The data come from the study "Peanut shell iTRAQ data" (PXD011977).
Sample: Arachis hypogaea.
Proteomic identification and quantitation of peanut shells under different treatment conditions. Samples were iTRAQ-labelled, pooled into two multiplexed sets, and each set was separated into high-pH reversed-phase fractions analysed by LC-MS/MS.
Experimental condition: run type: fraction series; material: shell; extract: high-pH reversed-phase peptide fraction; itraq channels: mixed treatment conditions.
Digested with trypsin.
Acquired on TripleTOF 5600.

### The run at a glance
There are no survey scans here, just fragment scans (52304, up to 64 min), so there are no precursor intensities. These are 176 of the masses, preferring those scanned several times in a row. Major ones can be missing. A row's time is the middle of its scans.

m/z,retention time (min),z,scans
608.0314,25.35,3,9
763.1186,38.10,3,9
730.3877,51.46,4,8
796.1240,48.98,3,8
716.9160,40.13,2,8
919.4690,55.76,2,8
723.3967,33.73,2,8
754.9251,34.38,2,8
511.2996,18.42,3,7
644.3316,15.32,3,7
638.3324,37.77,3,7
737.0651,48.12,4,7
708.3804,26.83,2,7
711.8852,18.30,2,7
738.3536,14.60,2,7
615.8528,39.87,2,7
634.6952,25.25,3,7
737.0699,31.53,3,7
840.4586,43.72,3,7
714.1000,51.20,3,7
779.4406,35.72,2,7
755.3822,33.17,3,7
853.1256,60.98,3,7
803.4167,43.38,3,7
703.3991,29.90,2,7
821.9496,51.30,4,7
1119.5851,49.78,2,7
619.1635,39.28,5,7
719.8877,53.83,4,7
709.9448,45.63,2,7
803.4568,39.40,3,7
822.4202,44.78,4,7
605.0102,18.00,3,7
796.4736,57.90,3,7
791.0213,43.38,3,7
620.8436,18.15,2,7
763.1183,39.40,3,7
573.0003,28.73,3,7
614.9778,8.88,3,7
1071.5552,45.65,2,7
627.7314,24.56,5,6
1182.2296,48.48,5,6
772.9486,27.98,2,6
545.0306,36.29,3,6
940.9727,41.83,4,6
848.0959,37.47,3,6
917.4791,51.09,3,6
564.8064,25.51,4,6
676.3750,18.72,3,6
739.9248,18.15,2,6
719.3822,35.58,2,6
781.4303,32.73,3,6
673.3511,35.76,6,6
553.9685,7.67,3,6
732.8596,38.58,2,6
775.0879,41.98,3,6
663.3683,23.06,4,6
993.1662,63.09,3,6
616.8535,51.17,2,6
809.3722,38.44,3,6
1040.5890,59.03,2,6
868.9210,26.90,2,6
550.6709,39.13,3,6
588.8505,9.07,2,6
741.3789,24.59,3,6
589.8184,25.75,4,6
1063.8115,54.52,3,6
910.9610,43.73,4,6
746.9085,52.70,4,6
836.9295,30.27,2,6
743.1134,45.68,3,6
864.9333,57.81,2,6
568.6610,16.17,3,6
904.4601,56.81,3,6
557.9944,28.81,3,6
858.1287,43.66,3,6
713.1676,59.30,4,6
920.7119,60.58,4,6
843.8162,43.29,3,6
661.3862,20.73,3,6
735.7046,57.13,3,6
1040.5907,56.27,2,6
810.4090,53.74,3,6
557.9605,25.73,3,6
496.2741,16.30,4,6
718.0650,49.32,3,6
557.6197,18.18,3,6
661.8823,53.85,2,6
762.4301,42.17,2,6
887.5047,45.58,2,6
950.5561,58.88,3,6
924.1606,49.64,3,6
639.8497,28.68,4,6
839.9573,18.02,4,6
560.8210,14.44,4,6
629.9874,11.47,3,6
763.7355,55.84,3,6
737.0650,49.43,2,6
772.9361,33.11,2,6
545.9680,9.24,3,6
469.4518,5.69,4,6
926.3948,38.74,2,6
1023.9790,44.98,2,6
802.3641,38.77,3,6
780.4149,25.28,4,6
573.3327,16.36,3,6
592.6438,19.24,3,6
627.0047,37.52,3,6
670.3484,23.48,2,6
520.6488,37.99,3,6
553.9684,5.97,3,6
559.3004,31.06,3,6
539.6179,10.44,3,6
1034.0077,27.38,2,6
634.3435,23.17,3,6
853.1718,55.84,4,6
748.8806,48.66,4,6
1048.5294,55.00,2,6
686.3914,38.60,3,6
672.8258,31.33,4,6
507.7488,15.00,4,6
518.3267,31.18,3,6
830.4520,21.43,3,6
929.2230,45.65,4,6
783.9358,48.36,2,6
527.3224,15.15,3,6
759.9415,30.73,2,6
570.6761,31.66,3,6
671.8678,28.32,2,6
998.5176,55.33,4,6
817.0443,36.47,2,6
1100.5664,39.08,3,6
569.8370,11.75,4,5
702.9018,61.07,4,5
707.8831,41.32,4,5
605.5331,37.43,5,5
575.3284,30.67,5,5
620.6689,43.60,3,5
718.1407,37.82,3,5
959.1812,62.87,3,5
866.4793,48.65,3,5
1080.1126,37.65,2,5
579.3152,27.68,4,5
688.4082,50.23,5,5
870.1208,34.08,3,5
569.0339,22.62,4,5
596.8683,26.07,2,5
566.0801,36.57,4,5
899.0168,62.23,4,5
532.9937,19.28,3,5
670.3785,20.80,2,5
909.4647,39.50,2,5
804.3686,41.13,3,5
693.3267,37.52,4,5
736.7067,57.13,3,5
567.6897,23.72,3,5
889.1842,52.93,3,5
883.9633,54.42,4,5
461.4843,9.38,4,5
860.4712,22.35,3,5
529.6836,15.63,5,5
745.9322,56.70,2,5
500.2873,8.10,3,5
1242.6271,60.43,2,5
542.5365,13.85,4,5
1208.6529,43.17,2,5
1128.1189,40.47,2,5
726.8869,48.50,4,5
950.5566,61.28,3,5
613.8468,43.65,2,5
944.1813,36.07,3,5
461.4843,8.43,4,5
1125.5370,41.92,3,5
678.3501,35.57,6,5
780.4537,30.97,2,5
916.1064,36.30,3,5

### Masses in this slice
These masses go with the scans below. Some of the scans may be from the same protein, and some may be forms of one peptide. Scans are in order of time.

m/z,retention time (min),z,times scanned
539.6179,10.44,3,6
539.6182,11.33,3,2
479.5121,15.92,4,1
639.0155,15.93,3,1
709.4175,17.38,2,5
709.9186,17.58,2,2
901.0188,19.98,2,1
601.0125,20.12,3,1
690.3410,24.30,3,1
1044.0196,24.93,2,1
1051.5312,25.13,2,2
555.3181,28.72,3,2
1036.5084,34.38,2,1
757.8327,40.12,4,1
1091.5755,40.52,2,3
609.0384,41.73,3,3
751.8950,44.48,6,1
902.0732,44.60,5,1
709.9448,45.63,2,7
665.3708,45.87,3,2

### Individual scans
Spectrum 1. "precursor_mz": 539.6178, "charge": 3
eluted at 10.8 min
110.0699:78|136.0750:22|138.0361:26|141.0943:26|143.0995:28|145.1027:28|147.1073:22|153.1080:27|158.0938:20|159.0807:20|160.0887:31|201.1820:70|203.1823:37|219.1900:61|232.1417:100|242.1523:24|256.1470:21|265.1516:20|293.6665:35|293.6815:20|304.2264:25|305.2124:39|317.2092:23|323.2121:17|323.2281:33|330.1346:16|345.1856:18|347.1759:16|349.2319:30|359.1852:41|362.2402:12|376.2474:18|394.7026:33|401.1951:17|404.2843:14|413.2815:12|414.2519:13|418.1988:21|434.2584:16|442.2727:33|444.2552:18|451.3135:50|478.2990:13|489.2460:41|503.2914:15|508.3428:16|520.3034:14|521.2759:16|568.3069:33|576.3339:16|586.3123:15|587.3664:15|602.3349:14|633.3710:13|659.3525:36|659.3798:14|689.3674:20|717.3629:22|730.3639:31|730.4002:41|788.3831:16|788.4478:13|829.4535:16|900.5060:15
Peaks accounted for: 232.1417 is y_2 | 418.1988 is y_4 | 489.2460 is y_5 | 602.3349 is y_6 | 659.3525 is y_7 | 829.4535 is y_9 | 900.5060 is y_10 | 442.2727 is b_1 | 265.1516 is b_2++ | 293.6665 is b_3++ | 717.3629 is b_4 | 359.1852 is b_4++ | 394.7026 is b_5++ | 158.0938 is y_1-NH3 | 330.1346 is y_3-NH3 | 256.1470 is b_2-H2O++ | 568.3069 is b_3-H2O | 689.3674 is a_4 | 242.1523 is int(AVA) | 110.0699 is imm. H | 305.2124 is cleaved tag
Best candidate: [+304.2054]-HSGMAVAGLAADGR
Estimated probability: 99%

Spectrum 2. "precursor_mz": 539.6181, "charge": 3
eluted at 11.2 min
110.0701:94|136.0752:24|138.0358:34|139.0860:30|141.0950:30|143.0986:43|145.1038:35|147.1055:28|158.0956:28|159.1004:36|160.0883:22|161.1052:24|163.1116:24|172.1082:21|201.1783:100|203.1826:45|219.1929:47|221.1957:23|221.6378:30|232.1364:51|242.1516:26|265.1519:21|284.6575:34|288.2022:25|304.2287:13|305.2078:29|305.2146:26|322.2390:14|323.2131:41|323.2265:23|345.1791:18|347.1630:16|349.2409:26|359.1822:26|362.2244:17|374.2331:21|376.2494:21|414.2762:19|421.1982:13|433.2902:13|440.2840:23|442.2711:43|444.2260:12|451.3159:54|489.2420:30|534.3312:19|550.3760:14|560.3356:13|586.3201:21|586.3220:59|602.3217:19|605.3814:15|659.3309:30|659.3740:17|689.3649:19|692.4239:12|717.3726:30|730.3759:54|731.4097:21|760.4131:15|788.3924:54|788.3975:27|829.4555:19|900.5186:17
Same precursor as scan 1 and at about the same time. Shared peaks include that scan's b_1, b_2++, b_4, b_4++, y_2, y_5, y_6 and y_9.
Peaks accounted for: 232.1364 is y_2 | 347.1630 is y_3 | 489.2420 is y_5 | 602.3217 is y_6 | 659.3309 is y_7 | 730.3759 is y_8 | 829.4555 is y_9 | 442.2711 is b_1 | 221.6378 is b_1++ | 265.1519 is b_2++ | 586.3220 is b_3 | 717.3726 is b_4 | 359.1822 is b_4++ | 788.3975 is b_5 | 284.6575 is b_3-H2O++ | 414.2762 is a_1 | 689.3649 is a_4 | 110.0701 is imm. H
Best candidate: [+304.2054]-HSGMAVAGLAADGR
Estimated probability: 99%

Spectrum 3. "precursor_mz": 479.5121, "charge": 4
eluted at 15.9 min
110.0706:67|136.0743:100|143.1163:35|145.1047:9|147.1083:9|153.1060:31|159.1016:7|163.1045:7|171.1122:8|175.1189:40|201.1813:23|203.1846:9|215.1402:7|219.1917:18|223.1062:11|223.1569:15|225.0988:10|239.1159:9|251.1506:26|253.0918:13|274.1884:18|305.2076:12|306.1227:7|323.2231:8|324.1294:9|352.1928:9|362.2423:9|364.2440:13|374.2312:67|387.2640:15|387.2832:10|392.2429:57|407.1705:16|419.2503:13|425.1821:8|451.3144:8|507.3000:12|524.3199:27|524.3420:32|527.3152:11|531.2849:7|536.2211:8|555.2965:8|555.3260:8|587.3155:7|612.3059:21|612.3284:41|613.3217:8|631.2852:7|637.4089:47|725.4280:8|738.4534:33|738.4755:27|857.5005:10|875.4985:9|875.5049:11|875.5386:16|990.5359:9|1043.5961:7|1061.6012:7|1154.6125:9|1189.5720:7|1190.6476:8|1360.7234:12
Peaks accounted for: 175.1189 is y_1 | 274.1884 is y_2 | 387.2640 is y_3 | 524.3199 is y_4 | 637.4089 is y_5 | 738.4534 is y_6 | 875.5049 is y_7 | 990.5359 is y_8 | 1061.6012 is y_9 | 531.2849 is y_9++ | 1190.6476 is y_10 | 1360.7234 is y_12 | 392.2429 is b_1 | 555.2965 is b_2 | 612.3284 is b_3 | 725.4280 is b_4 | 507.3000 is y_4-NH3 | 857.5005 is y_7-H2O | 587.3155 is y_10-NH3++ | 364.2440 is a_1 | 527.3152 is a_2 | 143.1163 is int(GL-CO) | 171.1122 is int(GL) | 225.0988 is int(DH-CO) | 251.1506 is int(IH) | 253.0918 is int(DH) | 324.1294 is int(ADH) | 352.1928 is int(HTI) | 110.0706 is imm. H | 136.0743 is imm. Y
Best candidate: [+304.2054]-SYGLEADHTIHLVR
Estimated probability: 99%

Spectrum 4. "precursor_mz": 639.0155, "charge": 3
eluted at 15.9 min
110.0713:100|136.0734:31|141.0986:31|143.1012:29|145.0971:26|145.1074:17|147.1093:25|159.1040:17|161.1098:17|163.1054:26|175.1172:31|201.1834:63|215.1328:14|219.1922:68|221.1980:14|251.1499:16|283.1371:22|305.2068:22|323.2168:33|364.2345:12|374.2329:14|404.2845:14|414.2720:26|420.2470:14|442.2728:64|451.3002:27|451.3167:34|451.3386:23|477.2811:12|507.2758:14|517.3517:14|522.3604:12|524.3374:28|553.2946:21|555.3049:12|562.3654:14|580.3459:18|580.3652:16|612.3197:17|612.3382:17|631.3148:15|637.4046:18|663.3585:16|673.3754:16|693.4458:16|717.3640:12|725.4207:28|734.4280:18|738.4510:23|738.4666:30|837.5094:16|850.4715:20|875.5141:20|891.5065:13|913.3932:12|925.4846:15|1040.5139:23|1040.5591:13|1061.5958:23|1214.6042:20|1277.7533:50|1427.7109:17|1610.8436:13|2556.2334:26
The same neutral mass as scan 3, in a different charge state and at about the same time. Shared peaks include scan 3's b_2, b_3, b_4, y_1, y_5, y_6, y_7 and y_9.
Peaks accounted for: 175.1172 is y_1 | 524.3374 is y_4 | 637.4046 is y_5 | 738.4666 is y_6 | 875.5141 is y_7 | 1061.5958 is y_9 | 555.3049 is b_2 | 612.3382 is b_3 | 725.4207 is b_4 | 925.4846 is b_6 | 1040.5139 is b_7 | 364.2345 is int(IHL) | 110.0713 is imm. H | 136.0734 is imm. Y
Best candidate: [+304.2054]-SYGLEADHTIHLVR
Estimated probability: 99%

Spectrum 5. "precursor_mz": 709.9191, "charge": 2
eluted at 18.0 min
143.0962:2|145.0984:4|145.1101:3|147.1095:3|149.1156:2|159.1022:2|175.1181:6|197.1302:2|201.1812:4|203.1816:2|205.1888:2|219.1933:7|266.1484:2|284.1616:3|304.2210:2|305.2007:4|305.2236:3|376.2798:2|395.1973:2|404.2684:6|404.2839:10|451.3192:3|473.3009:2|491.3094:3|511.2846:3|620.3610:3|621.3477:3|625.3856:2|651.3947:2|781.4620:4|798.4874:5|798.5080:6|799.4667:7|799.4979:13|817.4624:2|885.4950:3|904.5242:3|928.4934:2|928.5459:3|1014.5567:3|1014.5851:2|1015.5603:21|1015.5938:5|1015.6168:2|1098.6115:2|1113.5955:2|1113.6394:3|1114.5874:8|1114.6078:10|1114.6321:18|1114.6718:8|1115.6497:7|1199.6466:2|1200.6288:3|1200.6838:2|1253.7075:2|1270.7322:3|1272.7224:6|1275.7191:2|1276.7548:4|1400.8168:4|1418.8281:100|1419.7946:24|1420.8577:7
Peaks accounted for: 175.1181 is y_1 | 798.4874 is y_7 | 1014.5567 is y_9 | 404.2839 is b_1 | 491.3094 is b_2 | 620.3610 is b_3 | 781.4620 is y_7-NH3 | 473.3009 is b_2-H2O | 885.4950 is b_6-H2O | 1113.5955 is b_8-NH3 | 376.2798 is a_1 | 799.4979 is y_7 13C | 1015.5603 is y_9 13C | 1114.6078 is b_8-NH3 13C
Best candidate: [+304.2054]-VSEPVSINIR isolated at M+1
Estimated probability: 40%

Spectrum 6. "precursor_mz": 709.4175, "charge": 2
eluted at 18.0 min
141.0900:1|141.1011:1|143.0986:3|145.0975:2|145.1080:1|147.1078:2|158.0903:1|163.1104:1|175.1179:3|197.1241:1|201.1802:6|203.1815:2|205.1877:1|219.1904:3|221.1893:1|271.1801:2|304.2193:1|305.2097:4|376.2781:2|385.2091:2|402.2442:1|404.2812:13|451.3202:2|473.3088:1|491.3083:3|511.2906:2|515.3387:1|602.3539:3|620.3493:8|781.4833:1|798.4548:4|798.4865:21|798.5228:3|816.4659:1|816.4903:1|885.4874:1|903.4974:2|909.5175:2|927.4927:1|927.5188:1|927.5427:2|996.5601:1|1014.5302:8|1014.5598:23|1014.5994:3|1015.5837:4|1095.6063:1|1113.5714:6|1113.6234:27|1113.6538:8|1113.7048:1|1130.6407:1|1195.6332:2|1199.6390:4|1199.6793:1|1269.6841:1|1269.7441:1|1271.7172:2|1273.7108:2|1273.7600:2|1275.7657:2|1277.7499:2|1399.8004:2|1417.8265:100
Peaks accounted for: 175.1179 is y_1 | 402.2442 is y_3 | 515.3387 is y_4 | 602.3539 is y_5 | 798.4865 is y_7 | 927.5188 is y_8 | 1014.5598 is y_9 | 404.2812 is b_1 | 491.3083 is b_2 | 620.3493 is b_3 | 816.4659 is b_5 | 903.4974 is b_6 | 1130.6407 is b_8 | 158.0903 is y_1-NH3 | 271.1801 is y_2-NH3 | 909.5175 is y_8-H2O | 996.5601 is y_9-H2O | 473.3088 is b_2-H2O | 798.4548 is b_5-H2O | 885.4874 is b_6-H2O | 1113.6234 is b_8-NH3 | 376.2781 is a_1 | 1417.8265 is precursor | 305.2097 is cleaved tag
Best candidate: [+304.2054]-VSEPVSINIR
Estimated probability: 99%

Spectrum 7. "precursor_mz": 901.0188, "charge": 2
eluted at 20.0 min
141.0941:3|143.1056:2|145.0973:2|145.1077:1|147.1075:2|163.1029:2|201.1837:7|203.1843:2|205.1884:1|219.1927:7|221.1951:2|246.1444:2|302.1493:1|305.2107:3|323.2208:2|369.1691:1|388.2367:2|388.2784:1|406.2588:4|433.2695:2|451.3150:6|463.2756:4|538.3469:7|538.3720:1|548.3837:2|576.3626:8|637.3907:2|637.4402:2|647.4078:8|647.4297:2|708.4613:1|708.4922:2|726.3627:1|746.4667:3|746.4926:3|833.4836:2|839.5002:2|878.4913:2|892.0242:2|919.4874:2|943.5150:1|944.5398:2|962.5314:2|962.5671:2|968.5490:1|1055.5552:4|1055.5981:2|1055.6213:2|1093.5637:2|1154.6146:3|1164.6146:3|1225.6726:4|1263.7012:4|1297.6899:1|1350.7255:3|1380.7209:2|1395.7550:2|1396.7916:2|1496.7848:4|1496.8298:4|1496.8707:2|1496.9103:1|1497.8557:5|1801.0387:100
Peaks accounted for: 451.3150 is y_1 | 538.3469 is y_2 | 708.4613 is y_4 | 839.5002 is y_5 | 968.5490 is y_6 | 1055.5552 is y_7 | 1154.6146 is y_8 | 1225.6726 is y_9 | 1395.7550 is y_11 | 406.2588 is b_1 | 463.2756 is b_2 | 576.3626 is b_3 | 647.4078 is b_4 | 746.4667 is b_5 | 833.4836 is b_6 | 962.5314 is b_7 | 1093.5637 is b_8 | 1164.6146 is b_9 | 1263.7012 is b_10 | 1350.7255 is b_11 | 944.5398 is b_7-H2O | 892.0242 is precursor-H2O++ | 302.1493 is int(MAV) | 305.2107 is cleaved tag
Best candidate: [+304.2054]-TGLAVSEMAVSK[+304.2054]
Estimated probability: 99%

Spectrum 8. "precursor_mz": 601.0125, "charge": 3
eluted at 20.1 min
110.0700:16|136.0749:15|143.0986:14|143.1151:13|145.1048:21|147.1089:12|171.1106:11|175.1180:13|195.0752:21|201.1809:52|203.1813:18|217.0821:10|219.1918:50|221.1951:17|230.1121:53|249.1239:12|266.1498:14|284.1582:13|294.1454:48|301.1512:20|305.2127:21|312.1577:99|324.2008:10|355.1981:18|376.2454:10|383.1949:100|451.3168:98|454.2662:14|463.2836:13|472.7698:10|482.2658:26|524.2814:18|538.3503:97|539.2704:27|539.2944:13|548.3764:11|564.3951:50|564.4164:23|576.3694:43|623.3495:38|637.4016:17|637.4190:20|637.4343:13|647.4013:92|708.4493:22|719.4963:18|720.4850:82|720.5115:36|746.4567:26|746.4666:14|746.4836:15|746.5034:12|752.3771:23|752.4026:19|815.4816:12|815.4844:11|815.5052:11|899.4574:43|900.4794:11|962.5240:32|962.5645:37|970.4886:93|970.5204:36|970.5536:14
The same neutral mass as scan 7, at another charge and at about the same time. Shared peaks include that scan's b_2, b_3, b_4, b_5, y_1, y_2 and y_4.
Peaks accounted for: 451.3168 is y_1 | 538.3503 is y_2 | 637.4190 is y_3 | 708.4493 is y_4 | 463.2836 is b_2 | 576.3694 is b_3 | 647.4013 is b_4 | 746.4666 is b_5 | 962.5645 is b_7 | 815.4844 is b_6-H2O | 548.3764 is a_3 | 305.2127 is cleaved tag
Best candidate: [+304.2054]-TGLAVSEMAVSK[+304.2054]
Estimated probability: 99%

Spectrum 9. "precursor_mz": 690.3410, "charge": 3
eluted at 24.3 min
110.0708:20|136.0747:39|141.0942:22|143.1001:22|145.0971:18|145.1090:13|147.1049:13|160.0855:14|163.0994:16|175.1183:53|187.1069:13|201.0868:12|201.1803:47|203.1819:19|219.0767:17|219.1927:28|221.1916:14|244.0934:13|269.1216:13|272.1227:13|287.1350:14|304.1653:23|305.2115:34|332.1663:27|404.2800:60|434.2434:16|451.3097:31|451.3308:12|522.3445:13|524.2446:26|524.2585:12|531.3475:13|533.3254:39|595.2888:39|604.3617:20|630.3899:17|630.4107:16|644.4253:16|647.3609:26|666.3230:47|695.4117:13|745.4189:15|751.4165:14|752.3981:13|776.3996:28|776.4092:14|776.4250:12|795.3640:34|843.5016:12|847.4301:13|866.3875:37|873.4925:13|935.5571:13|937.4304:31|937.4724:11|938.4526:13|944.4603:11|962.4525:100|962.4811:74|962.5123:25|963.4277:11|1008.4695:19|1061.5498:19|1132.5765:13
Peaks accounted for: 175.1183 is y_1 | 304.1653 is y_2 | 524.2446 is y_4 | 595.2888 is y_5 | 666.3230 is y_6 | 795.3640 is y_7 | 866.3875 is y_8 | 937.4304 is y_9 | 1008.4695 is y_10 | 404.2800 is b_1 | 533.3254 is b_2 | 647.3609 is b_3 | 776.4092 is b_4 | 847.4301 is b_5 | 962.4811 is b_6 | 1061.5498 is b_7 | 1132.5765 is b_8 | 287.1350 is y_2-NH3 | 944.4603 is b_6-H2O | 201.0868 is int(EA) | 244.0934 is int(EN) | 272.1227 is int(AAE) | 136.0747 is imm. Y | 305.2115 is cleaved tag
Best candidate: [+304.2054]-VENEADVAAAEAAGYER
Estimated probability: 99%

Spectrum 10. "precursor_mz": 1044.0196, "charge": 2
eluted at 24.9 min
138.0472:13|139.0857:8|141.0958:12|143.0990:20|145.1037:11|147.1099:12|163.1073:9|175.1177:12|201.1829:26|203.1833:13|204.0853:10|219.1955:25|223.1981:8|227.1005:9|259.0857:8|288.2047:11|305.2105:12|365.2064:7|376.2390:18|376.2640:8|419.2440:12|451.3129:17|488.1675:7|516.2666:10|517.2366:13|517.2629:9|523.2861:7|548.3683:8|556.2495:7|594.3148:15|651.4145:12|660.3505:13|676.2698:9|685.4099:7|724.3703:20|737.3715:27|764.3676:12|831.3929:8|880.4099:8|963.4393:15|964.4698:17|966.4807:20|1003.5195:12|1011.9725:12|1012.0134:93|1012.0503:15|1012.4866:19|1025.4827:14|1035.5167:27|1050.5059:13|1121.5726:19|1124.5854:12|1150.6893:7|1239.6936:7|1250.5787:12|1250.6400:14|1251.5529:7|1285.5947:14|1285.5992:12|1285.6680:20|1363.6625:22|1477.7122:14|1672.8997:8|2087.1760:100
Peaks accounted for: 175.1177 is y_1 | 288.2047 is y_2 | 419.2440 is y_3 | 737.3715 is y_6 | 1050.5059 is y_9 | 1250.5787 is y_11 | 1363.6625 is y_12 | 1477.7122 is y_13 | 523.2861 is b_2 | 724.3703 is b_4 | 966.4807 is b_6 | 516.2666 is y_4-NH3 | 517.2366 is y_9-NH3++ | 1012.0134 is precursor-CH4SO++ | 1035.5167 is precursor-NH3++ | 305.2105 is cleaved tag
Best candidate: [+304.2054]-AM[+15.9949]SNIEASPEGFNMLR
Estimated probability: 90%

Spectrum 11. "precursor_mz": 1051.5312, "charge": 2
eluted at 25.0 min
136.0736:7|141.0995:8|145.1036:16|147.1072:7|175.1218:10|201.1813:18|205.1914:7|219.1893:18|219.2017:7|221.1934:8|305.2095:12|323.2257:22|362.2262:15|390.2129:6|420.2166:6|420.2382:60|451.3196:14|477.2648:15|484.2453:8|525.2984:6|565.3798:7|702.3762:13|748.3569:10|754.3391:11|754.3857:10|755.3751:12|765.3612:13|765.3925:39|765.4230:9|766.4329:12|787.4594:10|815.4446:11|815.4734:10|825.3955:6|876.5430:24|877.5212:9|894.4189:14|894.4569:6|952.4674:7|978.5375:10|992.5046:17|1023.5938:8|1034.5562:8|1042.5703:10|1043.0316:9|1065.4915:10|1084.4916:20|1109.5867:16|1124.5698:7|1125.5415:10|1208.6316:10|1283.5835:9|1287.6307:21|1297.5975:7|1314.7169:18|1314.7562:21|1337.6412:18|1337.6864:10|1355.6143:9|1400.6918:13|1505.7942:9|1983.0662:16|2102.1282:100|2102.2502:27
Peaks accounted for: 175.1218 is y_1 | 765.3925 is y_7 | 894.4189 is y_8 | 1400.6918 is y_12 | 420.2382 is b_1 | 477.2648 is b_2 | 702.3762 is b_4 | 815.4446 is b_5 | 978.5375 is b_6 | 1208.6316 is b_8 | 1337.6864 is b_9 | 748.3569 is y_7-NH3 | 1043.0316 is precursor-NH3++ | 136.0736 is imm. Y
Best candidate: [+304.2054]-DGPQLYMVEPSGVSYR
Estimated probability: 99%

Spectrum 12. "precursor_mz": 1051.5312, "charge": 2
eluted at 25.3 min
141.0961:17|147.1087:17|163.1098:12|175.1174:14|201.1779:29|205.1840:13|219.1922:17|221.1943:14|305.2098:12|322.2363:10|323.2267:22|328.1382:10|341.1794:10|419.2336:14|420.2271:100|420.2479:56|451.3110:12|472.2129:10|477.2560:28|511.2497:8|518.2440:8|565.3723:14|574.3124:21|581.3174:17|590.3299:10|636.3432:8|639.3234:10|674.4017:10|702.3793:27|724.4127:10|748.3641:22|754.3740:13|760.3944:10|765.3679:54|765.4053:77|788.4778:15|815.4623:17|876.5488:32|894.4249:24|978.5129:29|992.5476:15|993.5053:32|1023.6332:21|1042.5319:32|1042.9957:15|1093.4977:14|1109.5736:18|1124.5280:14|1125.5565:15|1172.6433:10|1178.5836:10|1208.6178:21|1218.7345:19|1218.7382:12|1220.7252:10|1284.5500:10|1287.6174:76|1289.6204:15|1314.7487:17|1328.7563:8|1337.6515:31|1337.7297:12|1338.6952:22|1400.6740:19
The same precursor as scan 11 and at about the same time. The peaks in common include that scan's b_1, b_2, b_4, b_5, b_8, y_1, y_8 and y_12.
Peaks accounted for: 175.1174 is y_1 | 894.4249 is y_8 | 993.5053 is y_9 | 1124.5280 is y_10 | 1287.6174 is y_11 | 1400.6740 is y_12 | 420.2479 is b_1 | 477.2560 is b_2 | 574.3124 is b_3 | 702.3793 is b_4 | 815.4623 is b_5 | 978.5129 is b_6 | 1109.5736 is b_7 | 1208.6178 is b_8 | 1337.6515 is b_9 | 748.3641 is y_7-NH3 | 1042.5319 is precursor-H2O++ | 1042.9957 is precursor-NH3++ | 341.1794 is int(PSGV) | 305.2098 is cleaved tag
Best candidate: [+304.2054]-DGPQLYMVEPSGVSYR
Estimated probability: 99%

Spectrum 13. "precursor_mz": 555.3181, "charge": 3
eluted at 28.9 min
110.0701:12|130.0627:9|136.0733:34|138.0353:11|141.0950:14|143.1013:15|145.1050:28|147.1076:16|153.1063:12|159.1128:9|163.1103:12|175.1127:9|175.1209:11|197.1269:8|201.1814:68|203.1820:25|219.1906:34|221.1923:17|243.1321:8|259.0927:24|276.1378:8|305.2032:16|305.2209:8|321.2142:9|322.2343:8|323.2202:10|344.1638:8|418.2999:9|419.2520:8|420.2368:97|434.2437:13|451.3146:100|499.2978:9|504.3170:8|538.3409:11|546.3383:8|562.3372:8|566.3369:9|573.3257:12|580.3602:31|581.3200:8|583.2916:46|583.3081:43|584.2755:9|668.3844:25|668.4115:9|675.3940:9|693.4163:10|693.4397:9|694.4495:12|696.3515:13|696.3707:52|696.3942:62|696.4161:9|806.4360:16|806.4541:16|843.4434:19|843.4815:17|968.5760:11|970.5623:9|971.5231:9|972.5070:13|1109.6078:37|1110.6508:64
Peaks accounted for: 451.3146 is y_1 | 580.3602 is y_2 | 693.4397 is y_3 | 968.5760 is y_5 | 420.2368 is b_1 | 583.3081 is b_2 | 696.3942 is b_3 | 843.4434 is b_4 | 971.5231 is b_5 | 668.3844 is a_3 | 136.0733 is imm. Y
Best candidate: [+304.2054]-DYLFQLEK[+304.2054]
Estimated probability: 99%

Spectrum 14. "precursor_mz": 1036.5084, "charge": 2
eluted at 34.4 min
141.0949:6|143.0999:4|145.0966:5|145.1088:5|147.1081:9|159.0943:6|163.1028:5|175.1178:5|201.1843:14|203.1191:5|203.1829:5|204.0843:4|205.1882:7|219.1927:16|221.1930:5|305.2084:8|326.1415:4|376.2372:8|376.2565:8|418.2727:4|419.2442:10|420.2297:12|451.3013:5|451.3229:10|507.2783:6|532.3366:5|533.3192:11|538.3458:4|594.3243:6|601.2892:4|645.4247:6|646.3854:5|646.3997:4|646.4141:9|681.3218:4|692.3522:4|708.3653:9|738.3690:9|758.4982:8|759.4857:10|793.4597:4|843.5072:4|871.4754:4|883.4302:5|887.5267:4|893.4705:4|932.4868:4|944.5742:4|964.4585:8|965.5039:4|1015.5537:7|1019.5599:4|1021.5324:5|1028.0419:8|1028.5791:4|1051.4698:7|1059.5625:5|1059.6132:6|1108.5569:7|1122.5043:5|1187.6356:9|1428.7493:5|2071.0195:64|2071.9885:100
Peaks accounted for: 175.1178 is y_1 | 419.2442 is y_3 | 738.3690 is y_6 | 964.4585 is y_8 | 1051.4698 is y_9 | 1122.5043 is y_10 | 376.2565 is b_1 | 594.3243 is b_3 | 708.3653 is b_4 | 1021.5324 is b_7 | 1108.5569 is b_8 | 932.4868 is b_6-H2O
Best candidate: [+304.2054]-AMSNIEASPEGFN[+0.9840]MLR
Estimated probability: 70%

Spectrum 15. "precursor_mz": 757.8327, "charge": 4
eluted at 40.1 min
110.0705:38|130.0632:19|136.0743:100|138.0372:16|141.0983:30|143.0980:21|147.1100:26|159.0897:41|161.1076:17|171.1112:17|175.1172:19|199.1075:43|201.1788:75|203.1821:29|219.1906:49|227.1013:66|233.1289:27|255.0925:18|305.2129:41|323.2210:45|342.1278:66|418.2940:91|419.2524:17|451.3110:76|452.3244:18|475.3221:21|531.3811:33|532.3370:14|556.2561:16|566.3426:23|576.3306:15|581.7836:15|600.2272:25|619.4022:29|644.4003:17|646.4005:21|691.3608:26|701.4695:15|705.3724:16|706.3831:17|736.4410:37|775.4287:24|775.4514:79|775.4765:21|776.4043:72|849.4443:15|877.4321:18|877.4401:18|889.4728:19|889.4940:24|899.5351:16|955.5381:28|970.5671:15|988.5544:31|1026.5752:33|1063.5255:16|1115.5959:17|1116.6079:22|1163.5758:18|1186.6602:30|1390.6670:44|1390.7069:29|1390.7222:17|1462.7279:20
Peaks accounted for: -
Best candidate: unidentified

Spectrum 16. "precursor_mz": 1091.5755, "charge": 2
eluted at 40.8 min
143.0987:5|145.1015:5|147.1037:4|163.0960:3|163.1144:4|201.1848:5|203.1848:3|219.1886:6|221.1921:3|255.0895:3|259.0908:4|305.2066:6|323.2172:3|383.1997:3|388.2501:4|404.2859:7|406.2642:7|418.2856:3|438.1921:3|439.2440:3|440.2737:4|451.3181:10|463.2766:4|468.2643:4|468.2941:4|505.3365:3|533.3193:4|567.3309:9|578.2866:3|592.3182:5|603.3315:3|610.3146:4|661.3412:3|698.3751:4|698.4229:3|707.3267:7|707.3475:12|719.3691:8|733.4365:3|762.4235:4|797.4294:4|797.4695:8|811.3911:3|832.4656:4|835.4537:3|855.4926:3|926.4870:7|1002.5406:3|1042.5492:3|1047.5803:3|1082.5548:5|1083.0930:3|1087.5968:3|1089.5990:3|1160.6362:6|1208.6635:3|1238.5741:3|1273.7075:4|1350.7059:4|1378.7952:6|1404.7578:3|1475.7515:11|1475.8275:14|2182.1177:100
Peaks accounted for: 719.3691 is y_7 | 832.4656 is y_8 | 1160.6362 is y_11 | 1273.7075 is y_12 | 1404.7578 is y_13 | 406.2642 is b_1 | 463.2766 is b_2 | 592.3182 is b_3 | 707.3475 is b_4 | 1350.7059 is b_10 | 1082.5548 is precursor-H2O++
Best candidate: [+304.2054]-TGEN[+0.9840]AMINTLIGESSAIR
Estimated probability: 85%

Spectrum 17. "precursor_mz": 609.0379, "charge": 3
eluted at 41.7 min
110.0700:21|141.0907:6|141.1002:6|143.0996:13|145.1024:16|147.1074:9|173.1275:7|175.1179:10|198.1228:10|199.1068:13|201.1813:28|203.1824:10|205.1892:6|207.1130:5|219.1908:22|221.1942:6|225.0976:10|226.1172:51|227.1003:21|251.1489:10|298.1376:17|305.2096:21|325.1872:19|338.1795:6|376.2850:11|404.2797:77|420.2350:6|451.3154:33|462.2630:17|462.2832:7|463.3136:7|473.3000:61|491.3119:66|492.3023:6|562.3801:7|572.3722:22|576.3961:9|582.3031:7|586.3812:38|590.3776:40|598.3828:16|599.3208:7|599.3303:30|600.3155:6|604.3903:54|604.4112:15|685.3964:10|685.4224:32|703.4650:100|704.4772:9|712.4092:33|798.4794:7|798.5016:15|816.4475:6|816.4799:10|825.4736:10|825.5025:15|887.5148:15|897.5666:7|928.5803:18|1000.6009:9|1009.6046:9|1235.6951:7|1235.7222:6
Peaks accounted for: 175.1179 is y_1 | 462.2630 is y_4 | 599.3303 is y_5 | 712.4092 is y_6 | 825.5025 is y_7 | 1009.6046 is y_9 | 1235.7222 is y_11 | 404.2797 is b_1 | 491.3119 is b_2 | 590.3776 is b_3 | 816.4799 is b_5 | 887.5148 is b_6 | 1000.6009 is b_7 | 582.3031 is y_5-NH3 | 473.3000 is b_2-H2O | 572.3722 is b_3-H2O | 798.4794 is b_5-H2O | 376.2850 is a_1 | 463.3136 is a_2 | 562.3801 is a_3 | 298.1376 is int(PEA) | 338.1795 is int(LHS) | 110.0700 is imm. H | 305.2096 is cleaved tag
Best candidate: [+304.2054]-VSVPEALLLHSLSR
Estimated probability: 90%

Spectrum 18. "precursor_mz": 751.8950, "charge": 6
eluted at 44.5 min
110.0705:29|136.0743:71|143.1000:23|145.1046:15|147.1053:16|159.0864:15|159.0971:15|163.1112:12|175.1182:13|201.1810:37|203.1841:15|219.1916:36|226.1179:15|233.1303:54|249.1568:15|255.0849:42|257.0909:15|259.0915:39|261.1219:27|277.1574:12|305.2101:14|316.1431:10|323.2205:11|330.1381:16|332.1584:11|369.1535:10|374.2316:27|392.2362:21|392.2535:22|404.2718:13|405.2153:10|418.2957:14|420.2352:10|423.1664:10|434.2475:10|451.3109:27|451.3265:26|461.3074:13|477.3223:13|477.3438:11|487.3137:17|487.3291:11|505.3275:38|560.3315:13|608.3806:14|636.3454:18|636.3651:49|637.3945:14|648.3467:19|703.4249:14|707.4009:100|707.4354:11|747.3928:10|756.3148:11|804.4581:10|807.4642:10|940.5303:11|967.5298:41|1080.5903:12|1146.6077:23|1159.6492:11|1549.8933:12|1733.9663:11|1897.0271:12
Peaks accounted for: 451.3109 is y_1 | 1549.8933 is y_12 | 1733.9663 is y_14 | 1897.0271 is y_15 | 392.2362 is b_1 | 505.3275 is b_2 | 636.3651 is b_3 | 707.4009 is b_4 | 804.4581 is b_5 | 967.5298 is b_6 | 1080.5903 is b_7 | 940.5303 is y_15-NH3++ | 487.3137 is b_2-H2O | 1159.6492 is b_8-H2O | 477.3223 is a_2 | 608.3806 is a_3 | 332.1584 is int(APY) | 110.0705 is imm. H | 136.0743 is imm. Y | 305.2101 is cleaved tag
Best candidate: [+304.2054]-SLMAPYLPQGGTGGGGSPYSEGGALYALGLIHANHGEGIK[+304.2054]
Estimated probability: 90%

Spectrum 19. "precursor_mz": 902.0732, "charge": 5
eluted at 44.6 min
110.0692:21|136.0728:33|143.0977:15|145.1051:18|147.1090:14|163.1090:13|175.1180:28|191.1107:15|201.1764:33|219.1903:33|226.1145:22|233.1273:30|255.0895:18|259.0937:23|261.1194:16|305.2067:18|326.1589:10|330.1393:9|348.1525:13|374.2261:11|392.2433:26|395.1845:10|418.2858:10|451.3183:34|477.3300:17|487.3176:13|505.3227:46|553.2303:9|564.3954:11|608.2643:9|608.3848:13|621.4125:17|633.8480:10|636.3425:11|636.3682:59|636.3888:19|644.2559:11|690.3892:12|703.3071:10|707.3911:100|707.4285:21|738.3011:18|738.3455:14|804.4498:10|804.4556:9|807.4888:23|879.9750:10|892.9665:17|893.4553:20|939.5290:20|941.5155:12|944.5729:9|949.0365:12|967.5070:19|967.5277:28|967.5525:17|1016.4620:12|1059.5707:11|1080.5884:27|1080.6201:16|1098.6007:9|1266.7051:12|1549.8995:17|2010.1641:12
The same neutral mass as scan 18, at another charge and at about the same time. The peaks in common include scan 18's b_1, b_2, b_3, b_5, b_6, y_1 and y_12.
Peaks accounted for: 451.3183 is y_1 | 564.3954 is y_2 | 621.4125 is y_3 | 807.4888 is y_5 | 1266.7051 is y_9 | 633.8480 is y_9++ | 690.3892 is y_10++ | 1549.8995 is y_12 | 949.0365 is y_15++ | 2010.1641 is y_16 | 804.4498 is y_21+++ | 392.2433 is b_1 | 505.3227 is b_2 | 636.3682 is b_3 | 804.4556 is b_5 | 967.5277 is b_6 | 1080.6201 is b_7 | 487.3176 is b_2-H2O | 477.3300 is a_2 | 608.3848 is a_3 | 939.5290 is a_6 | 110.0692 is imm. H | 136.0728 is imm. Y
Best candidate: [+304.2054]-SLMAPYLPQGGTGGGGSPYSEGGALYALGLIHANHGEGIK[+304.2054]
Estimated probability: 90%

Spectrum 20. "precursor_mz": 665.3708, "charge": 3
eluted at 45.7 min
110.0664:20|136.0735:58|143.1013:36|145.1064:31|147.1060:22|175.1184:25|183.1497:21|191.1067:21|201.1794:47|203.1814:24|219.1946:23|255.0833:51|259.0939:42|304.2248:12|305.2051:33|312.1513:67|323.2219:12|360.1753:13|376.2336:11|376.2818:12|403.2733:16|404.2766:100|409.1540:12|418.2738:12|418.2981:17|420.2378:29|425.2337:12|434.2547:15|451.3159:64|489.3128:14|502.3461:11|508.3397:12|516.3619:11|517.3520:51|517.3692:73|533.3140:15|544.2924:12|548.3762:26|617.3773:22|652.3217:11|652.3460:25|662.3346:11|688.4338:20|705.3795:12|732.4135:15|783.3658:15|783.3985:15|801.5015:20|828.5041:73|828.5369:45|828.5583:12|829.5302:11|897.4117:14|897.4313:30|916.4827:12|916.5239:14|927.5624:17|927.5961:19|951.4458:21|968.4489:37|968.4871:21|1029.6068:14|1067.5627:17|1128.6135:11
Peaks accounted for: 175.1184 is y_1 | 652.3460 is y_5 | 897.4313 is y_7 | 968.4489 is y_8 | 404.2766 is b_1 | 517.3692 is b_2 | 828.5041 is b_5 | 927.5961 is b_6 | 951.4458 is y_8-NH3 | 376.2818 is a_1 | 409.1540 is int(NMY) | 136.0735 is imm. Y
Best candidate: [+304.2054]-VLPVDVVANMYQVSR
Estimated probability: 99%

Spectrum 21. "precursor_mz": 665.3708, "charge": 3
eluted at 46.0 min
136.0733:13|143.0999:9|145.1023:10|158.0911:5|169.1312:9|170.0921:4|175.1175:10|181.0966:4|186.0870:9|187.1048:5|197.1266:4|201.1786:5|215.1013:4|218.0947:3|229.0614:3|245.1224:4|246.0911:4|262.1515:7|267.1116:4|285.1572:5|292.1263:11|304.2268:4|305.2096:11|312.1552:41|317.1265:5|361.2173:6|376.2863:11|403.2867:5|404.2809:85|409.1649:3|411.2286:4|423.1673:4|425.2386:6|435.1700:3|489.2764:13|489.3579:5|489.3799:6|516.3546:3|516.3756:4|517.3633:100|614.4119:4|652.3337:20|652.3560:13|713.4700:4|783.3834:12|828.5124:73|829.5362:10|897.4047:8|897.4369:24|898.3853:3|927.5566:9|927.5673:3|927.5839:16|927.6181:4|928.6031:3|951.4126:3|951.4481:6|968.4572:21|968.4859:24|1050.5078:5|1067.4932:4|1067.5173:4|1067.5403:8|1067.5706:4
The same precursor as scan 20 and at about the same time. The peaks in common include scan 20's b_1, b_2, b_5, b_6, y_1, y_5, y_7 and y_8.
Peaks accounted for: 175.1175 is y_1 | 262.1515 is y_2 | 361.2173 is y_3 | 489.2764 is y_4 | 652.3337 is y_5 | 783.3834 is y_6 | 897.4369 is y_7 | 968.4572 is y_8 | 1067.5403 is y_9 | 404.2809 is b_1 | 517.3633 is b_2 | 614.4119 is b_3 | 828.5124 is b_5 | 927.5839 is b_6 | 158.0911 is y_1-NH3 | 245.1224 is y_2-NH3 | 951.4481 is y_8-NH3 | 1050.5078 is y_9-NH3 | 376.2863 is a_1 | 489.3799 is a_2 | 169.1312 is int(PV-CO) | 186.0870 is int(AN) | 197.1266 is int(PV) | 215.1013 is int(VD) | 218.0947 is int(NM-CO) | 246.0911 is int(NM) | 285.1572 is int(VAN) | 292.1263 is int(YQ) | 312.1552 is int(PVD) | 317.1265 is int(ANM) | 423.1673 is int(MYQ) | 425.2386 is int(LPVD) | 136.0733 is imm. Y | 305.2096 is cleaved tag
Best candidate: [+304.2054]-VLPVDVVANMYQVSR
Estimated probability: 99%

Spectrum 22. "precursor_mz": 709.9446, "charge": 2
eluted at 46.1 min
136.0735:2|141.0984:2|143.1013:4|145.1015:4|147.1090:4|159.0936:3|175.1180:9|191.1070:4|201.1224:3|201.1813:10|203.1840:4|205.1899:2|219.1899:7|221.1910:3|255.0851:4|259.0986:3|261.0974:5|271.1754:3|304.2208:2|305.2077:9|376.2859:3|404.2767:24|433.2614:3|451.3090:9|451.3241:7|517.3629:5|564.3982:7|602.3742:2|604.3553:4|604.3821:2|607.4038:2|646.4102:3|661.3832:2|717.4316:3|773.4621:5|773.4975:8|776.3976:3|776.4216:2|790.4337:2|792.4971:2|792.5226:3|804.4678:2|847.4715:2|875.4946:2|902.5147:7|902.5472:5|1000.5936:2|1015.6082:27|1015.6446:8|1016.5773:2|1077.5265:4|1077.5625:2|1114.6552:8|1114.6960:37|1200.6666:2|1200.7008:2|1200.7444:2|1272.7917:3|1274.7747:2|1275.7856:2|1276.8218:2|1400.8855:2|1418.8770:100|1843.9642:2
Peaks accounted for: 175.1180 is y_1 | 773.4975 is y_7 | 902.5147 is y_8 | 1015.6082 is y_9 | 404.2767 is b_1 | 517.3629 is b_2 | 646.4102 is b_3 | 717.4316 is b_4 | 271.1754 is y_2-NH3 | 1000.5936 is b_7-H2O | 376.2859 is a_1 | 1418.8770 is precursor
Best candidate: [+304.2054]-VLEATSLLLR
Estimated probability: 40%
Other contenders: [+304.2054]-VLNHHIILR 10%; [+304.2054]-LVEATSLLLR 5%

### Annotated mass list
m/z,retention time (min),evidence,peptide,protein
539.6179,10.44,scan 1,[+304.2054]-HSGMAVAGLAADGR,Proteasome subunit alpha type (A0A445B1X8)
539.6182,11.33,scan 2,[+304.2054]-HSGMAVAGLAADGR,Proteasome subunit alpha type (A0A445B1X8)
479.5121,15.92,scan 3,[+304.2054]-SYGLEADHTIHLVR,Ubiquitin domain-containing protein (A0A445EU36)
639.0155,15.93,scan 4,[+304.2054]-SYGLEADHTIHLVR,Ubiquitin domain-containing protein (A0A445EU36)
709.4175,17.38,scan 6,[+304.2054]-VSEPVSINIR,Ubiquitin domain-containing protein (A0A445EU36)
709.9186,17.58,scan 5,[+304.2054]-VSEPVSINIR isolated at M+1 (only a guess),"Ubiquitin domain-containing protein (A0A445EU36), if the peptide is right"
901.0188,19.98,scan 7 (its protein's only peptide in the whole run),[+304.2054]-TGLAVSEMAVSK[+304.2054],Splicing factor 3B subunit (A0A445BDU9) (rests on one peptide)
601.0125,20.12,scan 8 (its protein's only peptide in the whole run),[+304.2054]-TGLAVSEMAVSK[+304.2054],Splicing factor 3B subunit (A0A445BDU9) (rests on one peptide)
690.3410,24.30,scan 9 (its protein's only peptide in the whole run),[+304.2054]-VENEADVAAAEAAGYER,Aspartate/glutamate/uridylate kinase domain-containing protein (A0A445EBI9) (rests on one peptide)
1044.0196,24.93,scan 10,[+304.2054]-AM[+15.9949]SNIEASPEGFNMLR,Ubiquitin domain-containing protein (A0A445EU36)
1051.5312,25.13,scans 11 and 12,[+304.2054]-DGPQLYMVEPSGVSYR,Proteasome subunit alpha type (A0A445B1X8)
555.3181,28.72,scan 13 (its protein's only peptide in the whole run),[+304.2054]-DYLFQLEK[+304.2054],glutathione-specific gamma-glutamylcyclotransferase (A0A445B6I0) (rests on one peptide)
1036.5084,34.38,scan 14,[+304.2054]-AMSNIEASPEGFN[+0.9840]MLR (uncertain),"Ubiquitin domain-containing protein (A0A445EU36), if the peptide is right"
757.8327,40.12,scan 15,not assigned,-
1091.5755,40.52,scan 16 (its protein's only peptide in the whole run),[+304.2054]-TGEN[+0.9840]AMINTLIGESSAIR,Cupin type-1 domain-containing protein (A0A445CPP8) (rests on one peptide)
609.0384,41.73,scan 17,[+304.2054]-VSVPEALLLHSLSR,Phospholipase A1 (A0A445A4R0)
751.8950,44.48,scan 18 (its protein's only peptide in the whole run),[+304.2054]-SLMAPYLPQGGTGGGGSPYSEGGALYALGLIHANHGEGIK[+304.2054],26S proteasome non-ATPase regulatory subunit 1 homolog (A0A444ZUD7) (rests on one peptide)
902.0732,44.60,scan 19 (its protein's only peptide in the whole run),[+304.2054]-SLMAPYLPQGGTGGGGSPYSEGGALYALGLIHANHGEGIK[+304.2054],26S proteasome non-ATPase regulatory subunit 1 homolog (A0A444ZUD7) (rests on one peptide)
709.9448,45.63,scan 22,[+304.2054]-VLEATSLLLR (only a guess),-
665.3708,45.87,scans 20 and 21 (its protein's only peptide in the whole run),[+304.2054]-VLPVDVVANMYQVSR,Cupin type-1 domain-containing protein (A0A445CPP8) (rests on one peptide)

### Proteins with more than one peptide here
- Scans 1, 2, 11 and 12: 2 peptides of Proteasome subunit alpha type (Ahy_A10g047187, A0A445B1X8). These scans cover residues 73-86 and 144-159 of its 287 residues.
- Scans 3, 4, 6 and 10: 3 peptides of Ubiquitin domain-containing protein (Ahy_A01g003876, A0A445EU36). These scans cover residues 15-24, 76-89 and 240-255 of its 540 residues. Scans 5 and 14 may belong here too.
- Scans 16, 20 and 21: 2 peptides of Cupin type-1 domain-containing protein (Ahy_A06g027763, A0A445CPP8). These scans cover residues 396-428 of its 460 residues.